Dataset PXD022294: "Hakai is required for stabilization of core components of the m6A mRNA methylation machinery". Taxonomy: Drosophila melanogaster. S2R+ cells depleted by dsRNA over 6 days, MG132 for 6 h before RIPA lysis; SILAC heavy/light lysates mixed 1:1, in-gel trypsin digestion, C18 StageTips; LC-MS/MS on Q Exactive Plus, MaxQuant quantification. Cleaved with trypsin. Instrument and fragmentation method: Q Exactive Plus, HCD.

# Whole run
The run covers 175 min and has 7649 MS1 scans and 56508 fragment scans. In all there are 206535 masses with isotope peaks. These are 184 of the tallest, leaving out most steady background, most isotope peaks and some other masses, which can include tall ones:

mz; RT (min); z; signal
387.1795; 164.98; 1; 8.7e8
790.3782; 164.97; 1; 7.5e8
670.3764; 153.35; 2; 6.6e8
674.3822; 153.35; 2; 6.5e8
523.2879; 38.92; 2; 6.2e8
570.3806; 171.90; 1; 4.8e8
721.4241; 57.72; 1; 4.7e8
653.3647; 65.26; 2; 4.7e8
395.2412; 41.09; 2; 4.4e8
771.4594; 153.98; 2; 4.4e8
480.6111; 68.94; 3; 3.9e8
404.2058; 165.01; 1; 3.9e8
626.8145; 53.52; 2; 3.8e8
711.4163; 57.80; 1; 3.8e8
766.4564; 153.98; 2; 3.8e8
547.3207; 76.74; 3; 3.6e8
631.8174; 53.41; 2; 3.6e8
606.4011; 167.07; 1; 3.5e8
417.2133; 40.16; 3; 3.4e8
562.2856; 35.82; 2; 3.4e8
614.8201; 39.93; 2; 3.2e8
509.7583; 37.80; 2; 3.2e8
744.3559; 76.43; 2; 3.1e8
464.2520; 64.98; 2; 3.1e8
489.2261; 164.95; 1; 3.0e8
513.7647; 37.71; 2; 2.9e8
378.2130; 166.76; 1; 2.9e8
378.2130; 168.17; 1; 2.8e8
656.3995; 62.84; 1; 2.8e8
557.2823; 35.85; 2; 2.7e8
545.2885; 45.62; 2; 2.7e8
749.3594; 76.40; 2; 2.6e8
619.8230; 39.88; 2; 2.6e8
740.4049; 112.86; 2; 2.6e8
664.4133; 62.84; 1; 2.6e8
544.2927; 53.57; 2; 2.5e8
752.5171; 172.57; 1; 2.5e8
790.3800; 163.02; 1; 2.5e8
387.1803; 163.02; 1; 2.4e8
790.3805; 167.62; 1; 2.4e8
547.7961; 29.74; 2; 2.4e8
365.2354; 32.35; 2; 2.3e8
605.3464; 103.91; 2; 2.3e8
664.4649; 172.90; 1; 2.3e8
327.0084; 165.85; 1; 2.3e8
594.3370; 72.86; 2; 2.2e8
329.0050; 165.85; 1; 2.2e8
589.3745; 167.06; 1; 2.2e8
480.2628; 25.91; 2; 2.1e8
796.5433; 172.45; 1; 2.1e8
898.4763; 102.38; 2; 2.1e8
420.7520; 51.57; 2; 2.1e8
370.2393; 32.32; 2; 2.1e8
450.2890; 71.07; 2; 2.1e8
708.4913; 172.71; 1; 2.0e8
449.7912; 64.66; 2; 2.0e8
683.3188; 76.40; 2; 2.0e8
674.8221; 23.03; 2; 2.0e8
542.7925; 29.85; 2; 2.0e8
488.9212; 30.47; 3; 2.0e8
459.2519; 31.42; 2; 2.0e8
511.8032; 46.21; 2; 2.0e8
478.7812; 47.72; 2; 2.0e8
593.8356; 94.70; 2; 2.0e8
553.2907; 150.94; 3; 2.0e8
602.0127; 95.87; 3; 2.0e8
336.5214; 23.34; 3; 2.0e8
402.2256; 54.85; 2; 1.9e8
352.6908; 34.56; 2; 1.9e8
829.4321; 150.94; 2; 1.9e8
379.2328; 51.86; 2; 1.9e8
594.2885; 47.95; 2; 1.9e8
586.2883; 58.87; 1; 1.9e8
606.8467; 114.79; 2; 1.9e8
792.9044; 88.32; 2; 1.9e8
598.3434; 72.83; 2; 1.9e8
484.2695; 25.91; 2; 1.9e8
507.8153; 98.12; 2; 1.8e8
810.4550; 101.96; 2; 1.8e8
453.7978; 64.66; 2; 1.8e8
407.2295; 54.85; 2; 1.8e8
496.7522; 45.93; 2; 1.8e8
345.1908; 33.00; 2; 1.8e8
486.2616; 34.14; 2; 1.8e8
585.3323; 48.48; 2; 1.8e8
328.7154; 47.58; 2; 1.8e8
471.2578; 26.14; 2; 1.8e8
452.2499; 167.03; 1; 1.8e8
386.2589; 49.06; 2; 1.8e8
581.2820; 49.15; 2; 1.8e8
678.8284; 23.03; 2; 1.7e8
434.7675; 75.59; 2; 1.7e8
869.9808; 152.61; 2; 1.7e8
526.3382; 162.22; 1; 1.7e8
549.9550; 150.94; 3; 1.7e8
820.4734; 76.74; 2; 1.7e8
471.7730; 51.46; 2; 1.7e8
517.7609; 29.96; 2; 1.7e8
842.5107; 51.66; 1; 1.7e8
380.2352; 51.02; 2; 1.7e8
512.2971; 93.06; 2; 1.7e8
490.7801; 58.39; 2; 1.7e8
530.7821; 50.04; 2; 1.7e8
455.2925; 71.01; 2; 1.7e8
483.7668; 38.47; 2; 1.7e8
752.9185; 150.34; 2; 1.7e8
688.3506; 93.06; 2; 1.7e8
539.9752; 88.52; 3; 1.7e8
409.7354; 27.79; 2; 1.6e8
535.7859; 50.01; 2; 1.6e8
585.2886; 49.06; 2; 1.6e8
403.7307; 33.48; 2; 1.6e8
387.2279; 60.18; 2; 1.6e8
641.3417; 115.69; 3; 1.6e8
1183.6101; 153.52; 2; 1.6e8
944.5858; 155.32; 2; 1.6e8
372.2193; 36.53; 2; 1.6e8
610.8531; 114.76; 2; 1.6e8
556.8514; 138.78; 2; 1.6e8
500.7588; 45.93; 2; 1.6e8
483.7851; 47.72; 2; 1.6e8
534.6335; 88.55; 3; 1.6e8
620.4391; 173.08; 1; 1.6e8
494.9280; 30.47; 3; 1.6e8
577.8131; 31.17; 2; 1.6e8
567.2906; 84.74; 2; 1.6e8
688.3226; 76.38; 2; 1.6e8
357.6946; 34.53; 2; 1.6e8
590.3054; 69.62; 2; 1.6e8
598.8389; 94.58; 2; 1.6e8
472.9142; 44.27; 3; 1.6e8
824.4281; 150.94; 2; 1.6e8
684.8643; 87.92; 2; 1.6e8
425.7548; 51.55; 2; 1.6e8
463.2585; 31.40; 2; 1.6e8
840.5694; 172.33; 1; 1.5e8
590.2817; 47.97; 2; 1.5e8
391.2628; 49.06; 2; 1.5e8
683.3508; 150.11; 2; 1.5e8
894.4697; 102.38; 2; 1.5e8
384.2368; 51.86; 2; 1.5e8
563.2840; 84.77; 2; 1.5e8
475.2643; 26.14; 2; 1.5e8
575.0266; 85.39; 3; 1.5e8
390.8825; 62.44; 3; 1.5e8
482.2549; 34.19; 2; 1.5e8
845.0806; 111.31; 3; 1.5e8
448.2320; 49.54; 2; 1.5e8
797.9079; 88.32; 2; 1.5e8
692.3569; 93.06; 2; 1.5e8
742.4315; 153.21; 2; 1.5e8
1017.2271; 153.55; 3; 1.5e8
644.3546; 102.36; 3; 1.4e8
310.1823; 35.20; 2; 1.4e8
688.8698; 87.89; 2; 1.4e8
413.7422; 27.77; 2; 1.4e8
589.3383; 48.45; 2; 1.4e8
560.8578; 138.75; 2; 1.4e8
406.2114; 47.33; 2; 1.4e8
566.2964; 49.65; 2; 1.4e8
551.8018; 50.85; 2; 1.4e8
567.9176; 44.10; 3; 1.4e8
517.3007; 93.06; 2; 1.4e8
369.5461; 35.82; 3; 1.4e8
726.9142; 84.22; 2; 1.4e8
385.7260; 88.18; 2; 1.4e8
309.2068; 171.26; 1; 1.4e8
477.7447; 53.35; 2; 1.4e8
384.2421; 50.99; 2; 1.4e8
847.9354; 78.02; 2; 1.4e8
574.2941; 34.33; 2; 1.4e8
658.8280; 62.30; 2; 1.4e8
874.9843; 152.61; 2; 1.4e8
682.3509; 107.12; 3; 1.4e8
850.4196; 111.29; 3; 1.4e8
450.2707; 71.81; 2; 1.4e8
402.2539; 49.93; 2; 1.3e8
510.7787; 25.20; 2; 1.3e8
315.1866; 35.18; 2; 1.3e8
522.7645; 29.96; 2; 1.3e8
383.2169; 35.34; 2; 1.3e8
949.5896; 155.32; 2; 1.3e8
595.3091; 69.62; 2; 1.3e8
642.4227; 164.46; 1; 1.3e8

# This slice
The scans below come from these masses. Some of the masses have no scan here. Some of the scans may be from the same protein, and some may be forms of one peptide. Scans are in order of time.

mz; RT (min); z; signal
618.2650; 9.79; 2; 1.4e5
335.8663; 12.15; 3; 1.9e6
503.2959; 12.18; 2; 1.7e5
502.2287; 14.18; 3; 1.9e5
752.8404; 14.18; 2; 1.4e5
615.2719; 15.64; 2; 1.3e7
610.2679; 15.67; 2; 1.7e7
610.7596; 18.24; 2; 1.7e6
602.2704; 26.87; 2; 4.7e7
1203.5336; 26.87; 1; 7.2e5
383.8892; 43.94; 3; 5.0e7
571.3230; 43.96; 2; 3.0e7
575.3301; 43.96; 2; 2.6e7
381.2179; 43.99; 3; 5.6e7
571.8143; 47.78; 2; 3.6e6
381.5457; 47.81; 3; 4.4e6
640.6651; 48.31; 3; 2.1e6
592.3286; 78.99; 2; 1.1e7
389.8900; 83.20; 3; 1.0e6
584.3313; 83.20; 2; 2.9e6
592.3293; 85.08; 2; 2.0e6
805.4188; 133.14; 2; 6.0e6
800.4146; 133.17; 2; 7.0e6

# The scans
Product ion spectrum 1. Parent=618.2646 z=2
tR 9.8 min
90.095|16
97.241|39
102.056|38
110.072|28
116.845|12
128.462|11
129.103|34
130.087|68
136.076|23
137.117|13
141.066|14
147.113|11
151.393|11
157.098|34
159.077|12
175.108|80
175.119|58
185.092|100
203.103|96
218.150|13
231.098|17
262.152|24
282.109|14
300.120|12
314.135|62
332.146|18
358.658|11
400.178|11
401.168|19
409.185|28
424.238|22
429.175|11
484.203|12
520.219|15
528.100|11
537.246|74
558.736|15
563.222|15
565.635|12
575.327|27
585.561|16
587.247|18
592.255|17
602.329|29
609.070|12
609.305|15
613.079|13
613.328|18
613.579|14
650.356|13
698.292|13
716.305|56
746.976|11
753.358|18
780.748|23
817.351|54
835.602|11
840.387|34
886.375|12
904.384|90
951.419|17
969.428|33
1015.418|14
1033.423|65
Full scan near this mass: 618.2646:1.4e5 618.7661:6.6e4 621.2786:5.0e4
Proposed peptide: TTESTYQM(diox)SR [probable]
From: Protein ROP (Rop, Q07327)
Assignments: y1 175.12, y2 262.15, y5 716.31, y5^2+ 358.66, y6 817.35, y7 904.38, y8 1033.42, b2 203.10, b3 332.15, y5-H2O 698.29, y6-H2O^2+ 400.18, y7-H2O 886.38, y8-H2O 1015.42, y9-H2O^2+ 558.74, b2-H2O 185.09, b3-H2O 314.14, b4-H2O 401.17, a2 175.11, int(TE) 231.10, imm(E) 102.06, imm(Y) 136.08

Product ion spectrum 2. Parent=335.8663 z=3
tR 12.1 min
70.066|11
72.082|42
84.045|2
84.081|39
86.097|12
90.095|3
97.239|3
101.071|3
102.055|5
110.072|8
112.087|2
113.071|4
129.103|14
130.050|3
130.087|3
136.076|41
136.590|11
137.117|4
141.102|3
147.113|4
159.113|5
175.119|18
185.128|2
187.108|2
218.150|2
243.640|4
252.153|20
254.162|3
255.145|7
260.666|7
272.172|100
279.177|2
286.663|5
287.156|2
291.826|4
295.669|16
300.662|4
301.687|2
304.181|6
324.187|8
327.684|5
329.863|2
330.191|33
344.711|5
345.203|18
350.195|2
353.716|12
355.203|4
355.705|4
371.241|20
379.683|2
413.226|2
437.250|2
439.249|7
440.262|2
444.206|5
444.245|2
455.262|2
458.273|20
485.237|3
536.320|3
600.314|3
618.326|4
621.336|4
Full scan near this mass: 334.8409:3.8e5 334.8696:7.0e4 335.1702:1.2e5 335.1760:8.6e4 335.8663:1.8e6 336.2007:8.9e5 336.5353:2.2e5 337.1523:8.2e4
Proposed peptide: KKQYSVPR [confident]
From: Protein ROP (Rop, Q07327)
Assignments: y1 175.12, y2 272.17, y2^2+ 136.59, y3 371.24, y4 458.27, y5 621.34, y7^2+ 439.25, b2^2+ 129.10, y2-H2O 254.16, y2-NH3 255.15, y4-H2O 440.26, b5-NH3 618.33, p-H2O^3+ 329.86, p-NH3^3+ 330.19, int(SV-CO) 159.11, int(SV) 187.11, imm(P) 70.07, imm(V) 72.08, imm(Q-NH3) 84.05, imm(K-NH3) 84.08, imm(Q) 101.07, imm(R-NH3) 112.09, imm(Y) 136.08

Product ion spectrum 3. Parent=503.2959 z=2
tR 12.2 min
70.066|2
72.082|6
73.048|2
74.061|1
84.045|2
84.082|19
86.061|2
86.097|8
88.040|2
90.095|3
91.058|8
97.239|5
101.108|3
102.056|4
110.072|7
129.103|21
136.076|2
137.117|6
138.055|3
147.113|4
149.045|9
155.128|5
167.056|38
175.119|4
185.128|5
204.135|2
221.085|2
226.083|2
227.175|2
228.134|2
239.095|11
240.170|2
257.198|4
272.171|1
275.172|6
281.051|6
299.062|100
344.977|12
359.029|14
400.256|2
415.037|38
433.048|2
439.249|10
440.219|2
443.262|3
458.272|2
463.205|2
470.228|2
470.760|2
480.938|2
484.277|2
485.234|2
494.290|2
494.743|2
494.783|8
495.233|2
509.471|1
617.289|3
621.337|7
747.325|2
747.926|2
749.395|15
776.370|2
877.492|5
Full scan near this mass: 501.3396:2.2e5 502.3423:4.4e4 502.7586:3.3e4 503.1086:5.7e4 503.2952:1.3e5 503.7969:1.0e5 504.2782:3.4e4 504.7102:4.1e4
The same neutral mass as scan 2, at another charge and at about the same time. The peaks in common include that scan's y1, y2, y4, y5 and y7^2+.
Proposed peptide: KKQYSVPR [confident]
From: Protein ROP (Rop, Q07327)
Assignments: y1 175.12, y2 272.17, y4 458.27, y5 621.34, y6 749.40, y7 877.49, y7^2+ 439.25, b2 257.20, b2-NH3 240.17, a1 101.11, p-H2O^2+ 494.29, p-NH3^2+ 494.78, imm(P) 70.07, imm(V) 72.08, imm(Q-NH3) 84.05, imm(K-NH3) 84.08, imm(Y) 136.08

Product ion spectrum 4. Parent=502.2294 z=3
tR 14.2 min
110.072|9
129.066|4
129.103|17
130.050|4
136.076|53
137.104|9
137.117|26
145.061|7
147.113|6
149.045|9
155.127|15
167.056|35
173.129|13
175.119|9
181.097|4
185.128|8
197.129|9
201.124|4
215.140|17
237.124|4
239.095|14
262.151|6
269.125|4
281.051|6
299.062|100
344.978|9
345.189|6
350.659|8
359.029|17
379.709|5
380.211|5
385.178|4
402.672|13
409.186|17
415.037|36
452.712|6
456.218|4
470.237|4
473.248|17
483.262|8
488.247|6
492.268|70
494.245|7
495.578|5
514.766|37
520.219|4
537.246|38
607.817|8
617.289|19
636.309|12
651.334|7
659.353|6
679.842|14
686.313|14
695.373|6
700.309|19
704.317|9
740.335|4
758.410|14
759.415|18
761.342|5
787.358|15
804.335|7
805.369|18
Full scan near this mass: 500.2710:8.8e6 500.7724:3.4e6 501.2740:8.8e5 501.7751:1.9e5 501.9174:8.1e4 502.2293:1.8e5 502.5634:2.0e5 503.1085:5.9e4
Proposed peptide: ERTTESTYQM(ox)SR [confident]
From: Protein ROP (Rop, Q07327)
Assignments: y1 175.12, y2 262.15, y3 409.19, y4 537.25, y4^2+ 269.13, y5 700.31, y5^2+ 350.66, b4 488.25, b5 617.29, b6 704.32, b7 805.37, y3-CH4SO 345.19, y4-CH4SO 473.25, y4-NH3 520.22, y5-CH4SO 636.31, b4-H2O 470.24, b6-H2O 686.31, b7-H2O 787.36, imm(Y) 136.08

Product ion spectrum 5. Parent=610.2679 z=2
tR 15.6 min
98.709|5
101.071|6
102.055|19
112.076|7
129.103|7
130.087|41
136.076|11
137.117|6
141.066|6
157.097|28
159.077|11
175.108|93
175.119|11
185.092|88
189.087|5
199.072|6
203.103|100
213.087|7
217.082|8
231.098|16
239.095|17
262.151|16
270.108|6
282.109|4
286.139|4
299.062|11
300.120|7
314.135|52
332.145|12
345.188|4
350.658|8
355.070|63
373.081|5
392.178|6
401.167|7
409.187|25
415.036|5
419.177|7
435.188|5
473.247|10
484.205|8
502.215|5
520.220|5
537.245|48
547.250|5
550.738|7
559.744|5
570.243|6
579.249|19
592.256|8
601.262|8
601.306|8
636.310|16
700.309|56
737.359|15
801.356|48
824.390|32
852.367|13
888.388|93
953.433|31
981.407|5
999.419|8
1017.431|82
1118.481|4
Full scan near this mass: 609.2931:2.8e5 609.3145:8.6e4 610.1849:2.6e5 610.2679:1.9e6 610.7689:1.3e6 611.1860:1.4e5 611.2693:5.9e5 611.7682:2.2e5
Against scan 4, the neutral mass is about 285.15 Da lighter. Recurring here: scan 4's y1, y2, y3, y4, y5 and y5^2+. Shifted by that mass: that scan's b4 to 203.10 (b2 here), b5 to 332.15 (b3 here), b6 to 419.18 (b4 here), b7 to 520.22 (b5 here).
Proposed peptide: TTESTYQM(ox)SR [confident]
From: Protein ROP (Rop, Q07327)
Assignments: y1 175.12, y2 262.15, y3 409.19, y4 537.25, y5 700.31, y5^2+ 350.66, y6 801.36, y7 888.39, y8 1017.43, y9 1118.48, y9^2+ 559.74, b2 203.10, b3 332.15, b4 419.18, b5 520.22, y3-CH4SO 345.19, y4-CH4SO 473.25, y5-CH4SO 636.31, y6-CH4SO 737.36, y6-H2O^2+ 392.18, y7-CH4SO 824.39, y8-CH4SO 953.43, y8-H2O 999.42, y9-H2O^2+ 550.74, b2-H2O 185.09, b3-H2O 314.14, b4-H2O 401.17, b5-H2O 502.22, a2 175.11, p-H2O^2+ 601.26, int(ST) 189.09, int(ES-H2O) 199.07, int(TE-H2O) 213.09, int(ES) 217.08, int(TE) 231.10, imm(Q) 101.07, imm(E) 102.06, imm(Y) 136.08

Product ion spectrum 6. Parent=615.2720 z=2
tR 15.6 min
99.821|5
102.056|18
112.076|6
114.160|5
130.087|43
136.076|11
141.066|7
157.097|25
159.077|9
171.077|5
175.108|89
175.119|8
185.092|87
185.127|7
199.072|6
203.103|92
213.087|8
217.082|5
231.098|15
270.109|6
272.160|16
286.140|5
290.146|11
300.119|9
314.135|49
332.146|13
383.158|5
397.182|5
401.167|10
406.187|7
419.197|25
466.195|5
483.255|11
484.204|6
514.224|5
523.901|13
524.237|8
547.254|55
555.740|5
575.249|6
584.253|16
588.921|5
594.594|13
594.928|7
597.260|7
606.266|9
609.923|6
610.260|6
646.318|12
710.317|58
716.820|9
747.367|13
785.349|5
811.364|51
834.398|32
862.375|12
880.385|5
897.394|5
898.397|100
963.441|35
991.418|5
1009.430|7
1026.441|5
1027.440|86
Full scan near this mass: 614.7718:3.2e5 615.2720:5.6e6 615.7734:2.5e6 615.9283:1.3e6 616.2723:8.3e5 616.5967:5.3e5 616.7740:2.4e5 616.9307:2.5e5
Against scan 5, the neutral mass is about 10.01 Da heavier. Recurring here: that scan's b2 and b3. Shifted by that mass: that scan's y1 to 185.13, y2 to 272.16, y3 to 419.20, y4 to 547.25, y5 to 710.32.
Proposed peptide: TTESTYQM(ox)SR(+10) [confident]
From: Protein ROP (Rop, Q07327)
Assignments: y1 185.13, y2 272.16, y3 419.20, y4 547.25, y5 710.32, y6 811.36, y6^2+ 406.19, y7 898.40, y8 1027.44, y8^2+ 514.22, b2 203.10, b3 332.15, y4-CH4SO 483.26, y5-CH4SO 646.32, y6-CH4SO 747.37, y6-H2O^2+ 397.18, y7-CH4SO 834.40, y7-H2O 880.39, y8-CH4SO 963.44, y8-H2O 1009.43, y9-H2O^2+ 555.74, b2-H2O 185.09, b3-H2O 314.14, b4-H2O 401.17, a2 175.11, p-H2O^2+ 606.27, int(ES-H2O) 199.07, int(TE-H2O) 213.09, int(ES) 217.08, int(TE) 231.10, imm(E) 102.06, imm(Y) 136.08

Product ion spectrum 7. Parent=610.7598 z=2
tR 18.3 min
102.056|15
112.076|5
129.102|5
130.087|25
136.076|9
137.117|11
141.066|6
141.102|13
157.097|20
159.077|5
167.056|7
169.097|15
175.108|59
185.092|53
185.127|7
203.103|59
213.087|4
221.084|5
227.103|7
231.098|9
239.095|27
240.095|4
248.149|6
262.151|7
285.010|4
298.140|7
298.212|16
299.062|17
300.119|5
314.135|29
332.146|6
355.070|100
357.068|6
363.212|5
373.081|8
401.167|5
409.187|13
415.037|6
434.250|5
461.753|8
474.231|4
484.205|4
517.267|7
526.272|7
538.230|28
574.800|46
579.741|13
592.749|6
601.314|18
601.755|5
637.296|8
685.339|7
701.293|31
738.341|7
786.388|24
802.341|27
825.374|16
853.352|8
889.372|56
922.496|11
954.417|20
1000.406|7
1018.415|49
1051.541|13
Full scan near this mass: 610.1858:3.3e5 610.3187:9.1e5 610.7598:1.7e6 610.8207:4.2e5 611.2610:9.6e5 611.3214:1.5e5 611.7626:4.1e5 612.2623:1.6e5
Relative to scan 5, the neutral mass is about 0.98 Da heavier. Shared peaks include that scan's b2, b3, y2 and y3. Moved by the same mass: scan 5's y4 to 538.23, y5 to 701.29, y6 to 802.34, y7 to 889.37, y8 to 1018.42.
Proposed peptide: TTESTYQ(deam)M(ox)SR [confident]
From: Protein ROP (Rop, Q07327)
Assignments: y2 262.15, y3 409.19, y4 538.23, y5 701.29, y6 802.34, y7 889.37, y8 1018.42, b2 203.10, b3 332.15, y4-CH4SO 474.23, y5-CH4SO 637.30, y6-CH4SO 738.34, y7-CH4SO 825.37, y8-CH4SO 954.42, y8-H2O 1000.41, b2-H2O 185.09, b3-H2O 314.14, b4-H2O 401.17, a2 175.11, p-H2O^2+ 601.76, int(TE-H2O) 213.09, int(TE) 231.10, imm(E) 102.06, imm(Y) 136.08

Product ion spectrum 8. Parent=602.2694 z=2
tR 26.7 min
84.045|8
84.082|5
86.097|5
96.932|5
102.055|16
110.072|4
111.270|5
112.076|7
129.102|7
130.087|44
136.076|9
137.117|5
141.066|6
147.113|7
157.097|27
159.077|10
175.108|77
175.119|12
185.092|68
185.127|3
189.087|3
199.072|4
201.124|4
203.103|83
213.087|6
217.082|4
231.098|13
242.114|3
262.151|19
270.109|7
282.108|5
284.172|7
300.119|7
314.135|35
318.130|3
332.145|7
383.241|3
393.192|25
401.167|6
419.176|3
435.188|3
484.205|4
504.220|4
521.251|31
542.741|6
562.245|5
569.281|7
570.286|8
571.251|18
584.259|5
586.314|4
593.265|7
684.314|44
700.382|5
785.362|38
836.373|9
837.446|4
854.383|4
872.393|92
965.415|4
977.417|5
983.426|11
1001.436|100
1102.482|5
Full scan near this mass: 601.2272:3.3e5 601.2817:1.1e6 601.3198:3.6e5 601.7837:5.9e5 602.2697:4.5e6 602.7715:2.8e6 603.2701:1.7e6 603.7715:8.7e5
Against scan 5, the neutral mass is about 16.00 Da lighter. Shared peaks include that scan's b2, b3, b4, y1 and y2. Moved by the same mass: scan 5's y3 to 393.19, y4 to 521.25, y5 to 684.31, y6 to 785.36, y7 to 872.39.
Proposed peptide: TTESTYQMSR [confident]
From: Protein ROP (Rop, Q07327)
Assignments: y1 175.12, y2 262.15, y3 393.19, y4 521.25, y5 684.31, y6 785.36, y7 872.39, y8 1001.44, y9 1102.48, b2 203.10, b3 332.15, b4 419.18, y4-NH3 504.22, y7-H2O 854.38, y8-H2O 983.43, y9-H2O^2+ 542.74, b2-H2O 185.09, b3-H2O 314.14, b4-H2O 401.17, a2 175.11, p-H2O^2+ 593.27, int(ST) 189.09, int(ES-H2O) 199.07, int(TE-H2O) 213.09, int(ES) 217.08, int(TE) 231.10, int(TES-H2O) 300.12, int(TES) 318.13, imm(E-H2O) 84.05, imm(E) 102.06, imm(Y) 136.08

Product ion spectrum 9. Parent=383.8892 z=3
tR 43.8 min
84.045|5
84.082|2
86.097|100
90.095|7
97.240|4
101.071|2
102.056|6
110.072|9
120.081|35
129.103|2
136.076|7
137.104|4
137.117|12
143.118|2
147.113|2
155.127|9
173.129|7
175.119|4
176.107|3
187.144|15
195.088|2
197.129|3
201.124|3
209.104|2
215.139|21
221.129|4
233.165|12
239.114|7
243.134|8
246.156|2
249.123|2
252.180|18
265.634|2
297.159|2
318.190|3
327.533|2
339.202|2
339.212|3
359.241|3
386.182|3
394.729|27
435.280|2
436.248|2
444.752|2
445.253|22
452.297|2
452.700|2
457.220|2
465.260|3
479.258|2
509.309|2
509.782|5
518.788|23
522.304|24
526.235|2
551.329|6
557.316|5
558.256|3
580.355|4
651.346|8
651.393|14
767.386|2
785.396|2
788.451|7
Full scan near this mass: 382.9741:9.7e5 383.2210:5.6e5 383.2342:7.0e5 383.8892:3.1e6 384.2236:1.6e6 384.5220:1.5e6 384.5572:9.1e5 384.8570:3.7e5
Proposed peptide: LFTHAQLSPK(+8) [confident]
From: Protein ROP (Rop, Q07327)
Assignments: y1 155.13, y2 252.18, y3 339.21, y4 452.30, y5 580.36, y6 651.39, y7 788.45, y7^2+ 394.73, y8^2+ 445.25, y9^2+ 518.79, y1-H2O 137.12, y8-H2O^2+ 436.25, y9-H2O^2+ 509.78, a2 233.17, int(LS-CO) 173.13, int(LS) 201.12, int(HA) 209.10, int(FT-CO) 221.13, int(TH) 239.11, int(FT) 249.12, int(FTH) 386.18, int(FTHA) 457.22, imm(Q-NH3) 84.05, imm(L/I) 86.10, imm(Q) 101.07, imm(H) 110.07, imm(F) 120.08

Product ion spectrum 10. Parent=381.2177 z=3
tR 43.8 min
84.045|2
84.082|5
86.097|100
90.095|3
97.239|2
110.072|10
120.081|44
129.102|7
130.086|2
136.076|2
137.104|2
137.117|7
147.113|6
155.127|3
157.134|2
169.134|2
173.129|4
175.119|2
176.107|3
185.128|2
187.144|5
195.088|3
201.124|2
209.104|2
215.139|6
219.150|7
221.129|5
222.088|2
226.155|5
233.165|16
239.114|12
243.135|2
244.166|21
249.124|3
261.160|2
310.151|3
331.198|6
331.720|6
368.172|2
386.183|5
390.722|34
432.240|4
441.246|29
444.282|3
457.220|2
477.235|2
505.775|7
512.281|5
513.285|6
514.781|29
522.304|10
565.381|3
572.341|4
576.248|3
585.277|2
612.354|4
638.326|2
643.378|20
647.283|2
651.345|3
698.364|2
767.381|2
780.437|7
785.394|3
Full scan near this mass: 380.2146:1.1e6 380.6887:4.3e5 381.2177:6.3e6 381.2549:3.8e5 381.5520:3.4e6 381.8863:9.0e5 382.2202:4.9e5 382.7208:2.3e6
Relative to scan 9, this peptide measures about 8.01 Da lighter. Moved by the same mass: that scan's y1 to 147.11, y2 to 244.17, y3 to 331.20, y4 to 444.28, y5 to 572.34.
Proposed peptide: LFTHAQLSPK [confident]
From: Protein ROP (Rop, Q07327)
Assignments: y1 147.11, y2 244.17, y3 331.20, y4 444.28, y5 572.34, y6 643.38, y7 780.44, y7^2+ 390.72, y8^2+ 441.25, y9^2+ 514.78, b2 261.16, b6 698.36, y1-H2O 129.10, y1-NH3 130.09, y2-H2O 226.16, y8-H2O^2+ 432.24, y9-H2O^2+ 505.78, a2 233.17, int(LS-CO) 173.13, int(LS) 201.12, int(HA) 209.10, int(FT-CO) 221.13, int(TH) 239.11, int(FT) 249.12, int(THA) 310.15, int(FTH-H2O) 368.17, int(FTH) 386.18, int(FTHA) 457.22, imm(Q-NH3) 84.05, imm(K-NH3) 84.08, imm(L/I) 86.10, imm(H) 110.07, imm(F) 120.08

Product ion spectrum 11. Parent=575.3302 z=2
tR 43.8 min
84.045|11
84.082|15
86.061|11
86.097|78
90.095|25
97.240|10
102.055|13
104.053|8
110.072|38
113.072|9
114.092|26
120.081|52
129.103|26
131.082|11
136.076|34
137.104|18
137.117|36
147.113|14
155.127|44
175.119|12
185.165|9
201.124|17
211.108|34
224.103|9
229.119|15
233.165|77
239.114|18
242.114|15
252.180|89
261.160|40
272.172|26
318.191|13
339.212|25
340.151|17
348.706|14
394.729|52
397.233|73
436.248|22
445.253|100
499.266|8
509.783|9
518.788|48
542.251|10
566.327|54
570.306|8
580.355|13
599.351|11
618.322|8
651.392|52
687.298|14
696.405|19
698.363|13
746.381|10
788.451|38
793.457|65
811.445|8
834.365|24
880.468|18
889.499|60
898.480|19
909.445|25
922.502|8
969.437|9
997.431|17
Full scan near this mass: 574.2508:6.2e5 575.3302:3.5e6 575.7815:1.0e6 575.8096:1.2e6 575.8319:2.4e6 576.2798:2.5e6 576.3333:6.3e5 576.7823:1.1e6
Same neutral mass as scan 9, in a different charge state and at about the same time. Shared peaks include that scan's y2, y3, y5, y6, y7, y7^2+, y8^2+ and y9^2+.
Proposed peptide: LFTHAQLSPK(+8) [confident]
From: Protein ROP (Rop, Q07327)
Assignments: y1 155.13, y2 252.18, y3 339.21, y5 580.36, y6 651.39, y7 788.45, y7^2+ 394.73, y8 889.50, y8^2+ 445.25, y9^2+ 518.79, b2 261.16, b4 499.27, b5 570.31, b6 698.36, b7 811.45, b8 898.48, y1-H2O 137.12, y8-H2O^2+ 436.25, y9-H2O^2+ 509.78, b8-H2O 880.47, a2 233.17, p-H2O^2+ 566.33, int(LS) 201.12, int(TH) 239.11, imm(Q-NH3) 84.05, imm(L/I) 86.10, imm(H) 110.07, imm(F) 120.08

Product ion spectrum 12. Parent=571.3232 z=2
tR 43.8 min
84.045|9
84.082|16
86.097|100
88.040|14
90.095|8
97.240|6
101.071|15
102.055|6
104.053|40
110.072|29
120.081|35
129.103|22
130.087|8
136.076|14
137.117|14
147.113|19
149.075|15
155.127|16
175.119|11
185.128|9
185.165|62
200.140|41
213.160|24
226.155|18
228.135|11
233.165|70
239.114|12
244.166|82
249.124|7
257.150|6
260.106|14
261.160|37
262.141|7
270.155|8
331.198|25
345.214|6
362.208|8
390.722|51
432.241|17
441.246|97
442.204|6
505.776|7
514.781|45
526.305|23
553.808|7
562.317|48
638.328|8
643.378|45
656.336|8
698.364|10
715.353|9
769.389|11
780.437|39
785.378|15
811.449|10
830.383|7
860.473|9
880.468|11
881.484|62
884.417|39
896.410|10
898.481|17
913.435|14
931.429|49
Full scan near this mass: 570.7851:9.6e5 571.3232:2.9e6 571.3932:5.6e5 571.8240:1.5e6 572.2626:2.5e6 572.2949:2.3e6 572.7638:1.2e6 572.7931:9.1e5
Same neutral mass as scan 10, at another charge and at about the same time. Shared peaks include that scan's y1, y2, y3, y6, y7, y7^2+, y8^2+ and y9^2+.
Proposed peptide: LFTHAQLSPK [confident]
From: Protein ROP (Rop, Q07327)
Assignments: y1 147.11, y2 244.17, y3 331.20, y6 643.38, y7 780.44, y7^2+ 390.72, y8 881.48, y8^2+ 441.25, y9^2+ 514.78, b2 261.16, b3 362.21, b6 698.36, b7 811.45, b8 898.48, y1-H2O 129.10, y1-NH3 130.09, y2-H2O 226.16, y8-H2O^2+ 432.24, y9-H2O^2+ 505.78, b8-H2O 880.47, a2 233.17, p-H2O^2+ 562.32, int(TH) 239.11, int(FT) 249.12, imm(Q-NH3) 84.05, imm(K-NH3) 84.08, imm(L/I) 86.10, imm(Q) 101.07, imm(H) 110.07, imm(F) 120.08

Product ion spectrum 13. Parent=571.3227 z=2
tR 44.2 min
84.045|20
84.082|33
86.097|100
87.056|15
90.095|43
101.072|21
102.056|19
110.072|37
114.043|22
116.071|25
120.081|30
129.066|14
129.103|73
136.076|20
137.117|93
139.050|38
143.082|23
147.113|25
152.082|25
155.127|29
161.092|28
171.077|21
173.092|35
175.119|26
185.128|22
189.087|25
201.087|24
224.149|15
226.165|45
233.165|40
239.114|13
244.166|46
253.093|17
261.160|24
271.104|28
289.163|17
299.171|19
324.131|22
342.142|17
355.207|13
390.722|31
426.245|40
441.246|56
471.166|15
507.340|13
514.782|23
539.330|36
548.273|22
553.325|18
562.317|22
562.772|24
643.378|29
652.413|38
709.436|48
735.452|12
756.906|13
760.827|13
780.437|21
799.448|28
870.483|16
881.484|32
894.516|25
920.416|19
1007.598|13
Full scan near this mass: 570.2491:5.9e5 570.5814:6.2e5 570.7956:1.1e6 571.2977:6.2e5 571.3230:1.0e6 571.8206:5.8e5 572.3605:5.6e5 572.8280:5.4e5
Same neutral mass as scan 10, at another charge and at about the same time. Recurring here: scan 10's b2, y1, y2, y6, y7, y7^2+, y8^2+ and y9^2+.
Proposed peptide: LFTHAQLSPK [confident]
From: Protein ROP (Rop, Q07327)
Assignments: y1 147.11, y2 244.17, y6 643.38, y7 780.44, y7^2+ 390.72, y8 881.48, y8^2+ 441.25, y9^2+ 514.78, b2 261.16, y1-H2O 129.10, a2 233.17, p-H2O^2+ 562.32, imm(Q-NH3) 84.05, imm(K-NH3) 84.08, imm(L/I) 86.10, imm(Q) 101.07, imm(H) 110.07, imm(F) 120.08

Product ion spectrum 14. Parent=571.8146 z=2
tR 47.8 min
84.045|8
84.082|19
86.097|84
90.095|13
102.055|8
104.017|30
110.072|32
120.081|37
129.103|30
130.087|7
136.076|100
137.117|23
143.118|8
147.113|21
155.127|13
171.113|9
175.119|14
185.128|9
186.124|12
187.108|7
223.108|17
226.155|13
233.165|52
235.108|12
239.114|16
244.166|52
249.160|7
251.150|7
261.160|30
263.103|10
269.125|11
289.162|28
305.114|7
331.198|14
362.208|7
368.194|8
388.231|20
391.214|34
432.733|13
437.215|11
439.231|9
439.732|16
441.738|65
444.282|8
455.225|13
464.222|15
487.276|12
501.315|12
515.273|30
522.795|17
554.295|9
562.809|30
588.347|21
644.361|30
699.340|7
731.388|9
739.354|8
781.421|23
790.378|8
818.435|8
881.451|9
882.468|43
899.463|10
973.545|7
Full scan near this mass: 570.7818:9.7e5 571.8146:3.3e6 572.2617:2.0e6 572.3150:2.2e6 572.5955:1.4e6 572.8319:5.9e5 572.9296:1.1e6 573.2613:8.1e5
Relative to scan 12, the neutral mass is about 0.98 Da heavier. Shared peaks include that scan's b2, b3, y1, y2 and y3. Shifted by that mass, divided by the ion's charge: scan 12's b6 to 699.34, b8 to 899.46, y6 to 644.36, y7 to 781.42, y7^2+ to 391.21.
Proposed peptide: LFTHAQ(deam)LSPK [confident]
From: Protein ROP (Rop, Q07327)
Assignments: y1 147.11, y2 244.17, y3 331.20, y4 444.28, y6 644.36, y7 781.42, y7^2+ 391.21, y8 882.47, y8^2+ 441.74, y9^2+ 515.27, b2 261.16, b3 362.21, b6 699.34, b8 899.46, y1-H2O 129.10, y1-NH3 130.09, y2-H2O 226.16, y8-H2O^2+ 432.73, b8-H2O 881.45, a2 233.17, p-H2O^2+ 562.81, int(TH) 239.11, imm(K-NH3) 84.08, imm(L/I) 86.10, imm(H) 110.07, imm(F) 120.08

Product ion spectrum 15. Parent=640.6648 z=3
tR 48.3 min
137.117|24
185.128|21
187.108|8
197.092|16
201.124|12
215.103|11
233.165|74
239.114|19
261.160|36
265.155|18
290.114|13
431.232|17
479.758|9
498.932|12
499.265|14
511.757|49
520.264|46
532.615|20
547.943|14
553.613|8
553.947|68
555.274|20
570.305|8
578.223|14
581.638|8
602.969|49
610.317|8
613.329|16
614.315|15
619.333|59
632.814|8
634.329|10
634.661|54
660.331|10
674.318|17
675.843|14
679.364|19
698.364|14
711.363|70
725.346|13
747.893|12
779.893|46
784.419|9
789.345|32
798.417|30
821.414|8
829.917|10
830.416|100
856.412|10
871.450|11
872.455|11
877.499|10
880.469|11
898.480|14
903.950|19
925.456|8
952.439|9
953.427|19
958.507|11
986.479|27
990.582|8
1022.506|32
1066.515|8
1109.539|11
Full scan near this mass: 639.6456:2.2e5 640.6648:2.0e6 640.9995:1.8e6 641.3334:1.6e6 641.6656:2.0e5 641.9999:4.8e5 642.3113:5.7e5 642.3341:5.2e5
Compared with scan 11, the neutral mass is about 770.33 Da heavier. Recurring here: scan 11's b2, b4, b5, b6 and b8. Shifted by that mass, divided by the ion's charge: that scan's y1 to 925.46 (y7 here), y2 to 1022.51 (y8 here), y3 to 1109.54 (y9 here), y7^2+ to 779.89 (y13^2+ here), y8^2+ to 830.42 (y14^2+ here).
Proposed peptide: LFTHAQLSPK(+8)DQDM(ox)VR(+10) [confident]
From: Protein ROP (Rop, Q07327)
Assignments: y1 185.13, y3 431.23, y5 674.32, y6 789.35, y7 925.46, y8 1022.51, y8^2+ 511.76, y9 1109.54, y9^2+ 555.27, y11^2+ 675.84, y12^2+ 711.36, y13^2+ 779.89, y13^3+ 520.26, y14^2+ 830.42, y14^3+ 553.95, y15^2+ 903.95, y15^3+ 602.97, b2 261.16, b4 499.27, b5 570.31, b6 698.36, b8 898.48, y5-CH4SO 610.32, y6-CH4SO 725.35, y8-CH4SO 958.51, y8-CH4SO^2+ 479.76, y12-CH4SO^2+ 679.36, y13-CH4SO^2+ 747.89, y14-CH4SO^2+ 798.42, y14-H2O^2+ 821.41, b8-H2O 880.47, a2 233.17, p-CH4SO^3+ 619.33, p-H2O^3+ 634.66, int(LS) 201.12, int(TH) 239.11

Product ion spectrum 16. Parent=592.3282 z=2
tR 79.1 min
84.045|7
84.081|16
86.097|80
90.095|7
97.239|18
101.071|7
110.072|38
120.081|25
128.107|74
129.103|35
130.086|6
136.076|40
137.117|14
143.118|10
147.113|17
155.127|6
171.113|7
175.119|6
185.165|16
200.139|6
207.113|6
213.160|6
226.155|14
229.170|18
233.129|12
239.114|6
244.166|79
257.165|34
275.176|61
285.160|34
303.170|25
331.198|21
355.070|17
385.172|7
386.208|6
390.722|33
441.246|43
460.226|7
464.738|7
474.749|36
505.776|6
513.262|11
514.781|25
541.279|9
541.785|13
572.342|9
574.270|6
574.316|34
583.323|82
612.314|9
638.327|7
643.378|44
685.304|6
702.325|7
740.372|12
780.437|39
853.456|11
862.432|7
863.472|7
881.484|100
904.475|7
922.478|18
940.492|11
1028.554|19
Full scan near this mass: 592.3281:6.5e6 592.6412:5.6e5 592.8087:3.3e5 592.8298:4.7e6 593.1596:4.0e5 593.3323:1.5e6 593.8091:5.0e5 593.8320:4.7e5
Relative to scan 12, the neutral mass is about 42.01 Da heavier. Shared peaks include that scan's y2, y3, y6, y7, y7^2+, y8, y8^2+ and y9^2+. Moved by the same mass: that scan's b2 to 303.17, b6 to 740.37, b7 to 853.46, b8 to 940.49.
Proposed peptide: (ac)-LFTHAQLSPK [likely]
From: Protein ROP (Rop, Q07327), if the peptide is right
Assignments: y1 147.11, y2 244.17, y3 331.20, y5 572.34, y6 643.38, y7 780.44, y7^2+ 390.72, y8 881.48, y8^2+ 441.25, y9 1028.55, y9^2+ 514.78, b2 303.17, b4 541.28, b5 612.31, b6 740.37, b7 853.46, b8 940.49, y1-H2O 129.10, y1-NH3 130.09, y2-H2O 226.16, y8-H2O 863.47, y9-H2O^2+ 505.78, b2-H2O 285.16, b3-H2O 386.21, b8-H2O 922.48, a1 128.11, a2 275.18, p-H2O^2+ 583.32, int(TH) 239.11, imm(Q-NH3) 84.05, imm(K-NH3) 84.08, imm(L/I) 86.10, imm(Q) 101.07, imm(H) 110.07, imm(F) 120.08

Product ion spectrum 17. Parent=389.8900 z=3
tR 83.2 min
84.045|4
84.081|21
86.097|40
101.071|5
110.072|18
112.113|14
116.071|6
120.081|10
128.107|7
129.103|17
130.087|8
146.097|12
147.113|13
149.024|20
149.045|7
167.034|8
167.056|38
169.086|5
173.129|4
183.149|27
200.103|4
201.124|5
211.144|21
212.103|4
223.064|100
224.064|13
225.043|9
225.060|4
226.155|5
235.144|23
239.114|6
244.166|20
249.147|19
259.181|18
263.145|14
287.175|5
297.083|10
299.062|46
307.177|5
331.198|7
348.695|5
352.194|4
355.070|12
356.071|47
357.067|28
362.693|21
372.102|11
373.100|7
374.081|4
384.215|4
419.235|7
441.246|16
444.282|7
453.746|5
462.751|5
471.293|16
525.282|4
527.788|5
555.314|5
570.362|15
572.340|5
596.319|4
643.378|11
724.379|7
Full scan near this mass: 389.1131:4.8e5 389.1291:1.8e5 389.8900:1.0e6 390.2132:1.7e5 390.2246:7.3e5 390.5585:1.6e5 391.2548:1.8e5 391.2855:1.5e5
Against scan 12, this peptide measures about 26.02 Da heavier. Recurring here: that scan's y1, y2, y3, y6 and y8^2+. Shifted by that mass: scan 12's b2 to 287.18, b6 to 724.38.
Proposed peptide: (+26)-LFTHAQLSPK [possible]
From: Protein ROP (Rop, Q07327), if the peptide is right
Assignments: y1 147.11, y2 244.17, y3 331.20, y4 444.28, y5 572.34, y6 643.38, y8^2+ 441.25, b2 287.18, b4 525.28, b4^2+ 263.15, b5 596.32, b6 724.38, b6^2+ 362.69, b7^2+ 419.24, b8^2+ 462.75, y1-H2O 129.10, y1-NH3 130.09, y2-H2O 226.16, y5-NH3 555.31, b8-H2O^2+ 453.75, a1 112.11, a2 259.18, p-NH3^3+ 384.22, imm(Q-NH3) 84.05, imm(K-NH3) 84.08, imm(L/I) 86.10, imm(Q) 101.07, imm(H) 110.07, imm(F) 120.08

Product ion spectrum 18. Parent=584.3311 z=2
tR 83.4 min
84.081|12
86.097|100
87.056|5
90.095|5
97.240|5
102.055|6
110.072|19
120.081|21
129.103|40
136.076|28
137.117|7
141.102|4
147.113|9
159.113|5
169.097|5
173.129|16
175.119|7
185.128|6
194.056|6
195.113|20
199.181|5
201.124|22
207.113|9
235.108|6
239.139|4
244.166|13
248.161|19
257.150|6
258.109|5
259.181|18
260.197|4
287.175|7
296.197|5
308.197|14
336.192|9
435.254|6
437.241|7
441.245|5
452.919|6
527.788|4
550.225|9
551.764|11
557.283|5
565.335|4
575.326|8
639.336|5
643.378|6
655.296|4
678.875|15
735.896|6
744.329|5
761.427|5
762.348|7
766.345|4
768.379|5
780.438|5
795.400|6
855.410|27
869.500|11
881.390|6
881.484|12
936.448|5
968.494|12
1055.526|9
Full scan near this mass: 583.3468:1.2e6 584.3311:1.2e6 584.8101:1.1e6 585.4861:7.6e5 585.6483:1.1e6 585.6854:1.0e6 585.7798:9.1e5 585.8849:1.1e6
Proposed peptide: (+26)-LFTHAQLSPK [possible]
From: Protein ROP (Rop, Q07327), if the peptide is right
Assignments: y1 147.11, y2 244.17, y6 643.38, y7 780.44, y8 881.48, y8^2+ 441.25, b2 287.18, y1-H2O 129.10, a2 259.18, p-H2O^2+ 575.33, imm(K-NH3) 84.08, imm(L/I) 86.10, imm(H) 110.07, imm(F) 120.08

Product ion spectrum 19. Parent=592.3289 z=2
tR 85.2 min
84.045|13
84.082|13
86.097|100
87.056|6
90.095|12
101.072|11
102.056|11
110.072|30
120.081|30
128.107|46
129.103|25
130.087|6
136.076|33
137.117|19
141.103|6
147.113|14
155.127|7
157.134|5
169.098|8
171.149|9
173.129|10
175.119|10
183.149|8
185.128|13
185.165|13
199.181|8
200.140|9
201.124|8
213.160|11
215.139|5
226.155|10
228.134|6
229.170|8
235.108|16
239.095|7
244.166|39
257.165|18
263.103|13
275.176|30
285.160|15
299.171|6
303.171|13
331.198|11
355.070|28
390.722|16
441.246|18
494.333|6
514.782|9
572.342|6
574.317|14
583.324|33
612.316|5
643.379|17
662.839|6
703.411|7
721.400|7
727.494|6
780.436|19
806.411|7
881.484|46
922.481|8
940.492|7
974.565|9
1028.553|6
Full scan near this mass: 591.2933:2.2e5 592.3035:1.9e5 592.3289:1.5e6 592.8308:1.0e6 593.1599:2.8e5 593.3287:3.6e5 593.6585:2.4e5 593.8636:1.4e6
Against scan 12, this peptide measures about 42.01 Da heavier. Shared peaks include that scan's y2, y3, y6, y7, y7^2+, y8, y8^2+ and y9^2+. Moved by the same mass: scan 12's b2 to 303.17, b8 to 940.49.
Proposed peptide: (ac)-LFTHAQLSPK [probable]
From: Protein ROP (Rop, Q07327)
Assignments: y1 147.11, y2 244.17, y3 331.20, y5 572.34, y6 643.38, y7 780.44, y7^2+ 390.72, y8 881.48, y8^2+ 441.25, y9 1028.55, y9^2+ 514.78, b2 303.17, b5 612.32, b8 940.49, y1-H2O 129.10, y1-NH3 130.09, y2-H2O 226.16, b2-H2O 285.16, b8-H2O 922.48, a1 128.11, a2 275.18, p-H2O^2+ 583.32, int(LS-CO) 173.13, int(LS) 201.12, imm(Q-NH3) 84.05, imm(K-NH3) 84.08, imm(L/I) 86.10, imm(Q) 101.07, imm(H) 110.07, imm(F) 120.08

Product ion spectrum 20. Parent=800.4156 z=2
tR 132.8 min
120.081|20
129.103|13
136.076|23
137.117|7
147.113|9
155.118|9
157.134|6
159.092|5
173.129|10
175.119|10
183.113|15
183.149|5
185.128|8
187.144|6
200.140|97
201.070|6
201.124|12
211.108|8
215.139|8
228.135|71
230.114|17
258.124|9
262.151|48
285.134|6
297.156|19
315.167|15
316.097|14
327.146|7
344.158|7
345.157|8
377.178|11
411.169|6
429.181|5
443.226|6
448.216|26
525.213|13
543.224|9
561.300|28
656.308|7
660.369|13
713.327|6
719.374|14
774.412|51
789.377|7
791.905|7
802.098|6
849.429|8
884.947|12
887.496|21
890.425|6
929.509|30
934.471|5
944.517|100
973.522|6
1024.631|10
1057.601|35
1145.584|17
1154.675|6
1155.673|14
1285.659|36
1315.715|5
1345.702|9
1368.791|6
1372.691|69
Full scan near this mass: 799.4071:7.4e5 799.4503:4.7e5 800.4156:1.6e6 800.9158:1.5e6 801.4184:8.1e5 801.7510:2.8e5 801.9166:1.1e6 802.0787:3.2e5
Proposed peptide: NLSC(nem)LGINVIADSR [confident]
From: Protein ROP (Rop, Q07327)
Assignments: y1 175.12, y2 262.15, y3 377.18, y4 448.22, y5 561.30, y6 660.37, y7 774.41, y8 887.50, y9 944.52, y10 1057.60, y11 1285.66, y12 1372.69, b2 228.14, b3 315.17, b4 543.22, b5 656.31, b6 713.33, b2-NH3 211.11, b3-H2O 297.16, b4-H2O 525.21, a2 200.14, p-NH3^2+ 791.91, int(IA-CO) 157.13, int(LS-CO) 173.13, int(LS-H2O) 183.11, int(IA) 185.13, int(LS) 201.12, int(SC(nem)) 316.10, int(LSC(nem)-H2O) 411.17, int(LSC(nem)) 429.18

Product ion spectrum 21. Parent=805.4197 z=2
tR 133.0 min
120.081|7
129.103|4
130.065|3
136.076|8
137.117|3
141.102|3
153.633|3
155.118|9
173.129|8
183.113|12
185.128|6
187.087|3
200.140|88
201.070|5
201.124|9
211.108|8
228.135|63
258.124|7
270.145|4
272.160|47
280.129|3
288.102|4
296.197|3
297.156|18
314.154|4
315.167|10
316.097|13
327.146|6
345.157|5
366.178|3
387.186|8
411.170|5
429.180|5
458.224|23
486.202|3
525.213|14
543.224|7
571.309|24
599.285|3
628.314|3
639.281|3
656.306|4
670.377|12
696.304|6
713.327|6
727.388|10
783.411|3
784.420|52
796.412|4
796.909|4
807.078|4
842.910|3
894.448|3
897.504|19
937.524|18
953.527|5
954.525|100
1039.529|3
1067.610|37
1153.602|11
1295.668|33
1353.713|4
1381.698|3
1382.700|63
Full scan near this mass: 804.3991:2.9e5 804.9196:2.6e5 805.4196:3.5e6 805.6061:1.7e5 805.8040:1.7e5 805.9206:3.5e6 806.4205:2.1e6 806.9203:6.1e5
Against scan 20, the neutral mass is about 10.01 Da heavier. The peaks in common include that scan's b2, b3, b4, b5 and b6. Shifted by that mass: that scan's y1 to 185.13, y2 to 272.16, y3 to 387.19, y4 to 458.22, y5 to 571.31.
Proposed peptide: NLSC(nem)LGINVIADSR(+10) [confident]
From: Protein ROP (Rop, Q07327)
Assignments: y1 185.13, y2 272.16, y3 387.19, y4 458.22, y5 571.31, y6 670.38, y7 784.42, y8 897.50, y9 954.53, y10 1067.61, y11 1295.67, y12 1382.70, b2 228.14, b3 315.17, b4 543.22, b5 656.31, b6 713.33, b9 1039.53, b2-NH3 211.11, b3-H2O 297.16, b4-H2O 525.21, b5-NH3 639.28, b6-NH3 696.30, a2 200.14, a5 628.31, p-H2O^2+ 796.41, p-NH3^2+ 796.91, int(LS-CO) 173.13, int(LS-H2O) 183.11, int(LS) 201.12, int(SC(nem)-CO) 288.10, int(SC(nem)) 316.10, int(LSC(nem)-H2O) 411.17, int(LSC(nem)) 429.18, int(SC(nem)LG) 486.20

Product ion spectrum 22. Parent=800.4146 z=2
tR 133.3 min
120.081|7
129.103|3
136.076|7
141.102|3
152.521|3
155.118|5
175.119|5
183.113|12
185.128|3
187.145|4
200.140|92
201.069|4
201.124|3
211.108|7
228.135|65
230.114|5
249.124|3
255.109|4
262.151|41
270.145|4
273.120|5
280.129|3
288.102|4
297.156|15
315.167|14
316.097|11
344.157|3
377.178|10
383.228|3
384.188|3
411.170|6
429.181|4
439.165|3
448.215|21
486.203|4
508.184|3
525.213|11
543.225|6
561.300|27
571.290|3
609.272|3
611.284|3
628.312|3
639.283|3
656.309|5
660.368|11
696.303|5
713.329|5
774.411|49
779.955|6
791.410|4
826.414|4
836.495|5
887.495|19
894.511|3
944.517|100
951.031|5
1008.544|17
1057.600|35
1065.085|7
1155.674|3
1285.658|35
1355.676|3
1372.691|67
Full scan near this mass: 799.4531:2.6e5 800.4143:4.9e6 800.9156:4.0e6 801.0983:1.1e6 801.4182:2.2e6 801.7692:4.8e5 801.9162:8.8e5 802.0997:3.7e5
The same precursor as scan 20 and at about the same time. Recurring here: that scan's y5, y6, y7, y8, y9, y10, y11 and y12.
Proposed peptide: NLSC(nem)LGINVIADSR [confident]
From: Protein ROP (Rop, Q07327)
Assignments: y1 175.12, y2 262.15, y3 377.18, y4 448.22, y5 561.30, y6 660.37, y7 774.41, y8 887.50, y9 944.52, y10 1057.60, y11 1285.66, y12 1372.69, b2 228.14, b3 315.17, b4 543.23, b5 656.31, b6 713.33, b7 826.41, y12-NH3 1355.68, b2-NH3 211.11, b3-H2O 297.16, b4-H2O 525.21, b5-NH3 639.28, b6-NH3 696.30, a2 200.14, a5 628.31, p-H2O^2+ 791.41, int(LS-H2O) 183.11, int(IA) 185.13, int(LS) 201.12, int(SC(nem)-CO) 288.10, int(SC(nem)) 316.10, int(LSC(nem)-H2O) 411.17, int(LSC(nem)) 429.18, int(SC(nem)LG) 486.20

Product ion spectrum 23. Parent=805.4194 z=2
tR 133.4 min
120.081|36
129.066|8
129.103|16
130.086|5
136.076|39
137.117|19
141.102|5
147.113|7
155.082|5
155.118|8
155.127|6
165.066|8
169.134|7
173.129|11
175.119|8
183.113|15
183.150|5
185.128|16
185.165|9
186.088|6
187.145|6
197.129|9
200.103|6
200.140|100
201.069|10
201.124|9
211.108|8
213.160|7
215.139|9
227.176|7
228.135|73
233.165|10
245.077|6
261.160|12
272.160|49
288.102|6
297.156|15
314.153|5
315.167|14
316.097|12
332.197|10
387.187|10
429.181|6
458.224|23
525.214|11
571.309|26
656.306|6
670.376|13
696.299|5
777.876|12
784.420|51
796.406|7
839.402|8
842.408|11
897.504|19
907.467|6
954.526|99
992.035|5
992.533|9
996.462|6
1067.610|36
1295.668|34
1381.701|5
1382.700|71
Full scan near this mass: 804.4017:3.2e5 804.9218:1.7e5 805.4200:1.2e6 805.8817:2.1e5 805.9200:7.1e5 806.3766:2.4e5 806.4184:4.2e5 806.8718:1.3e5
Same precursor as scan 21 and at about the same time. The peaks in common include scan 21's y5, y6, y7, y8, y9, y10, y11 and y12.
Proposed peptide: NLSC(nem)LGINVIADSR(+10) [confident]
From: Protein ROP (Rop, Q07327)
Assignments: y1 185.13, y2 272.16, y3 387.19, y4 458.22, y5 571.31, y6 670.38, y7 784.42, y8 897.50, y9 954.53, y10 1067.61, y11 1295.67, y12 1382.70, b2 228.14, b3 315.17, b5 656.31, b2-NH3 211.11, b3-H2O 297.16, b4-H2O 525.21, b6-NH3 696.30, a2 200.14, p-H2O^2+ 796.41, int(LS-CO) 173.13, int(LS-H2O) 183.11, int(VI-CO) 185.17, int(LS) 201.12, int(VI) 213.16, int(SC(nem)-CO) 288.10, int(SC(nem)) 316.10, int(LSC(nem)) 429.18

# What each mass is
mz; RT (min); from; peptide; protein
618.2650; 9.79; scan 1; TTESTYQM(diox)SR; Rop
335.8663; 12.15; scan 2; KKQYSVPR; Rop
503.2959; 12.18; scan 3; KKQYSVPR; Rop
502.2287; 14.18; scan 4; ERTTESTYQM(ox)SR; Rop
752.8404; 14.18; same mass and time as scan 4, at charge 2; ERTTESTYQM(ox)SR; Rop
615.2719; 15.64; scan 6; TTESTYQM(ox)SR(+10); Rop
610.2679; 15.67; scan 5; TTESTYQM(ox)SR; Rop
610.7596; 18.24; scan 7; TTESTYQ(deam)M(ox)SR; Rop
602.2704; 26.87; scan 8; TTESTYQMSR; Rop
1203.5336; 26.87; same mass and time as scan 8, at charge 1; TTESTYQMSR; Rop
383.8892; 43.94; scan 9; LFTHAQLSPK(+8); Rop
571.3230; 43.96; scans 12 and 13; LFTHAQLSPK; Rop
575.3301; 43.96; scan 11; LFTHAQLSPK(+8); Rop
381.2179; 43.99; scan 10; LFTHAQLSPK; Rop
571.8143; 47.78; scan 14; LFTHAQ(deam)LSPK; Rop
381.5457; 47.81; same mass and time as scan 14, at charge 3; LFTHAQ(deam)LSPK; Rop
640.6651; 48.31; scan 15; LFTHAQLSPK(+8)DQDM(ox)VR(+10); Rop
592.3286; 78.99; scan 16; (ac)-LFTHAQLSPK (uncertain); Rop, if the peptide is right
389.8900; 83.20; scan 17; (+26)-LFTHAQLSPK (uncertain); Rop, if the peptide is right
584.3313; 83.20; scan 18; (+26)-LFTHAQLSPK (only a guess); Rop, if the peptide is right
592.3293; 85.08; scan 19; (ac)-LFTHAQLSPK; Rop
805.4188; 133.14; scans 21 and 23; NLSC(nem)LGINVIADSR(+10); Rop
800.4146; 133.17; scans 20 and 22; NLSC(nem)LGINVIADSR; Rop

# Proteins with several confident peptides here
- Scans 1, 2, 3, 4, 5, 6, 7, 8, 9, 10, 11, 12, 13, 14, 15, 19, 20, 21, 22 and 23: 6 peptides of Protein ROP (Rop, Q07327). These scans cover residues 435-472 and 474-485 of its 597 residues. Scans 16, 17 and 18 may belong here too.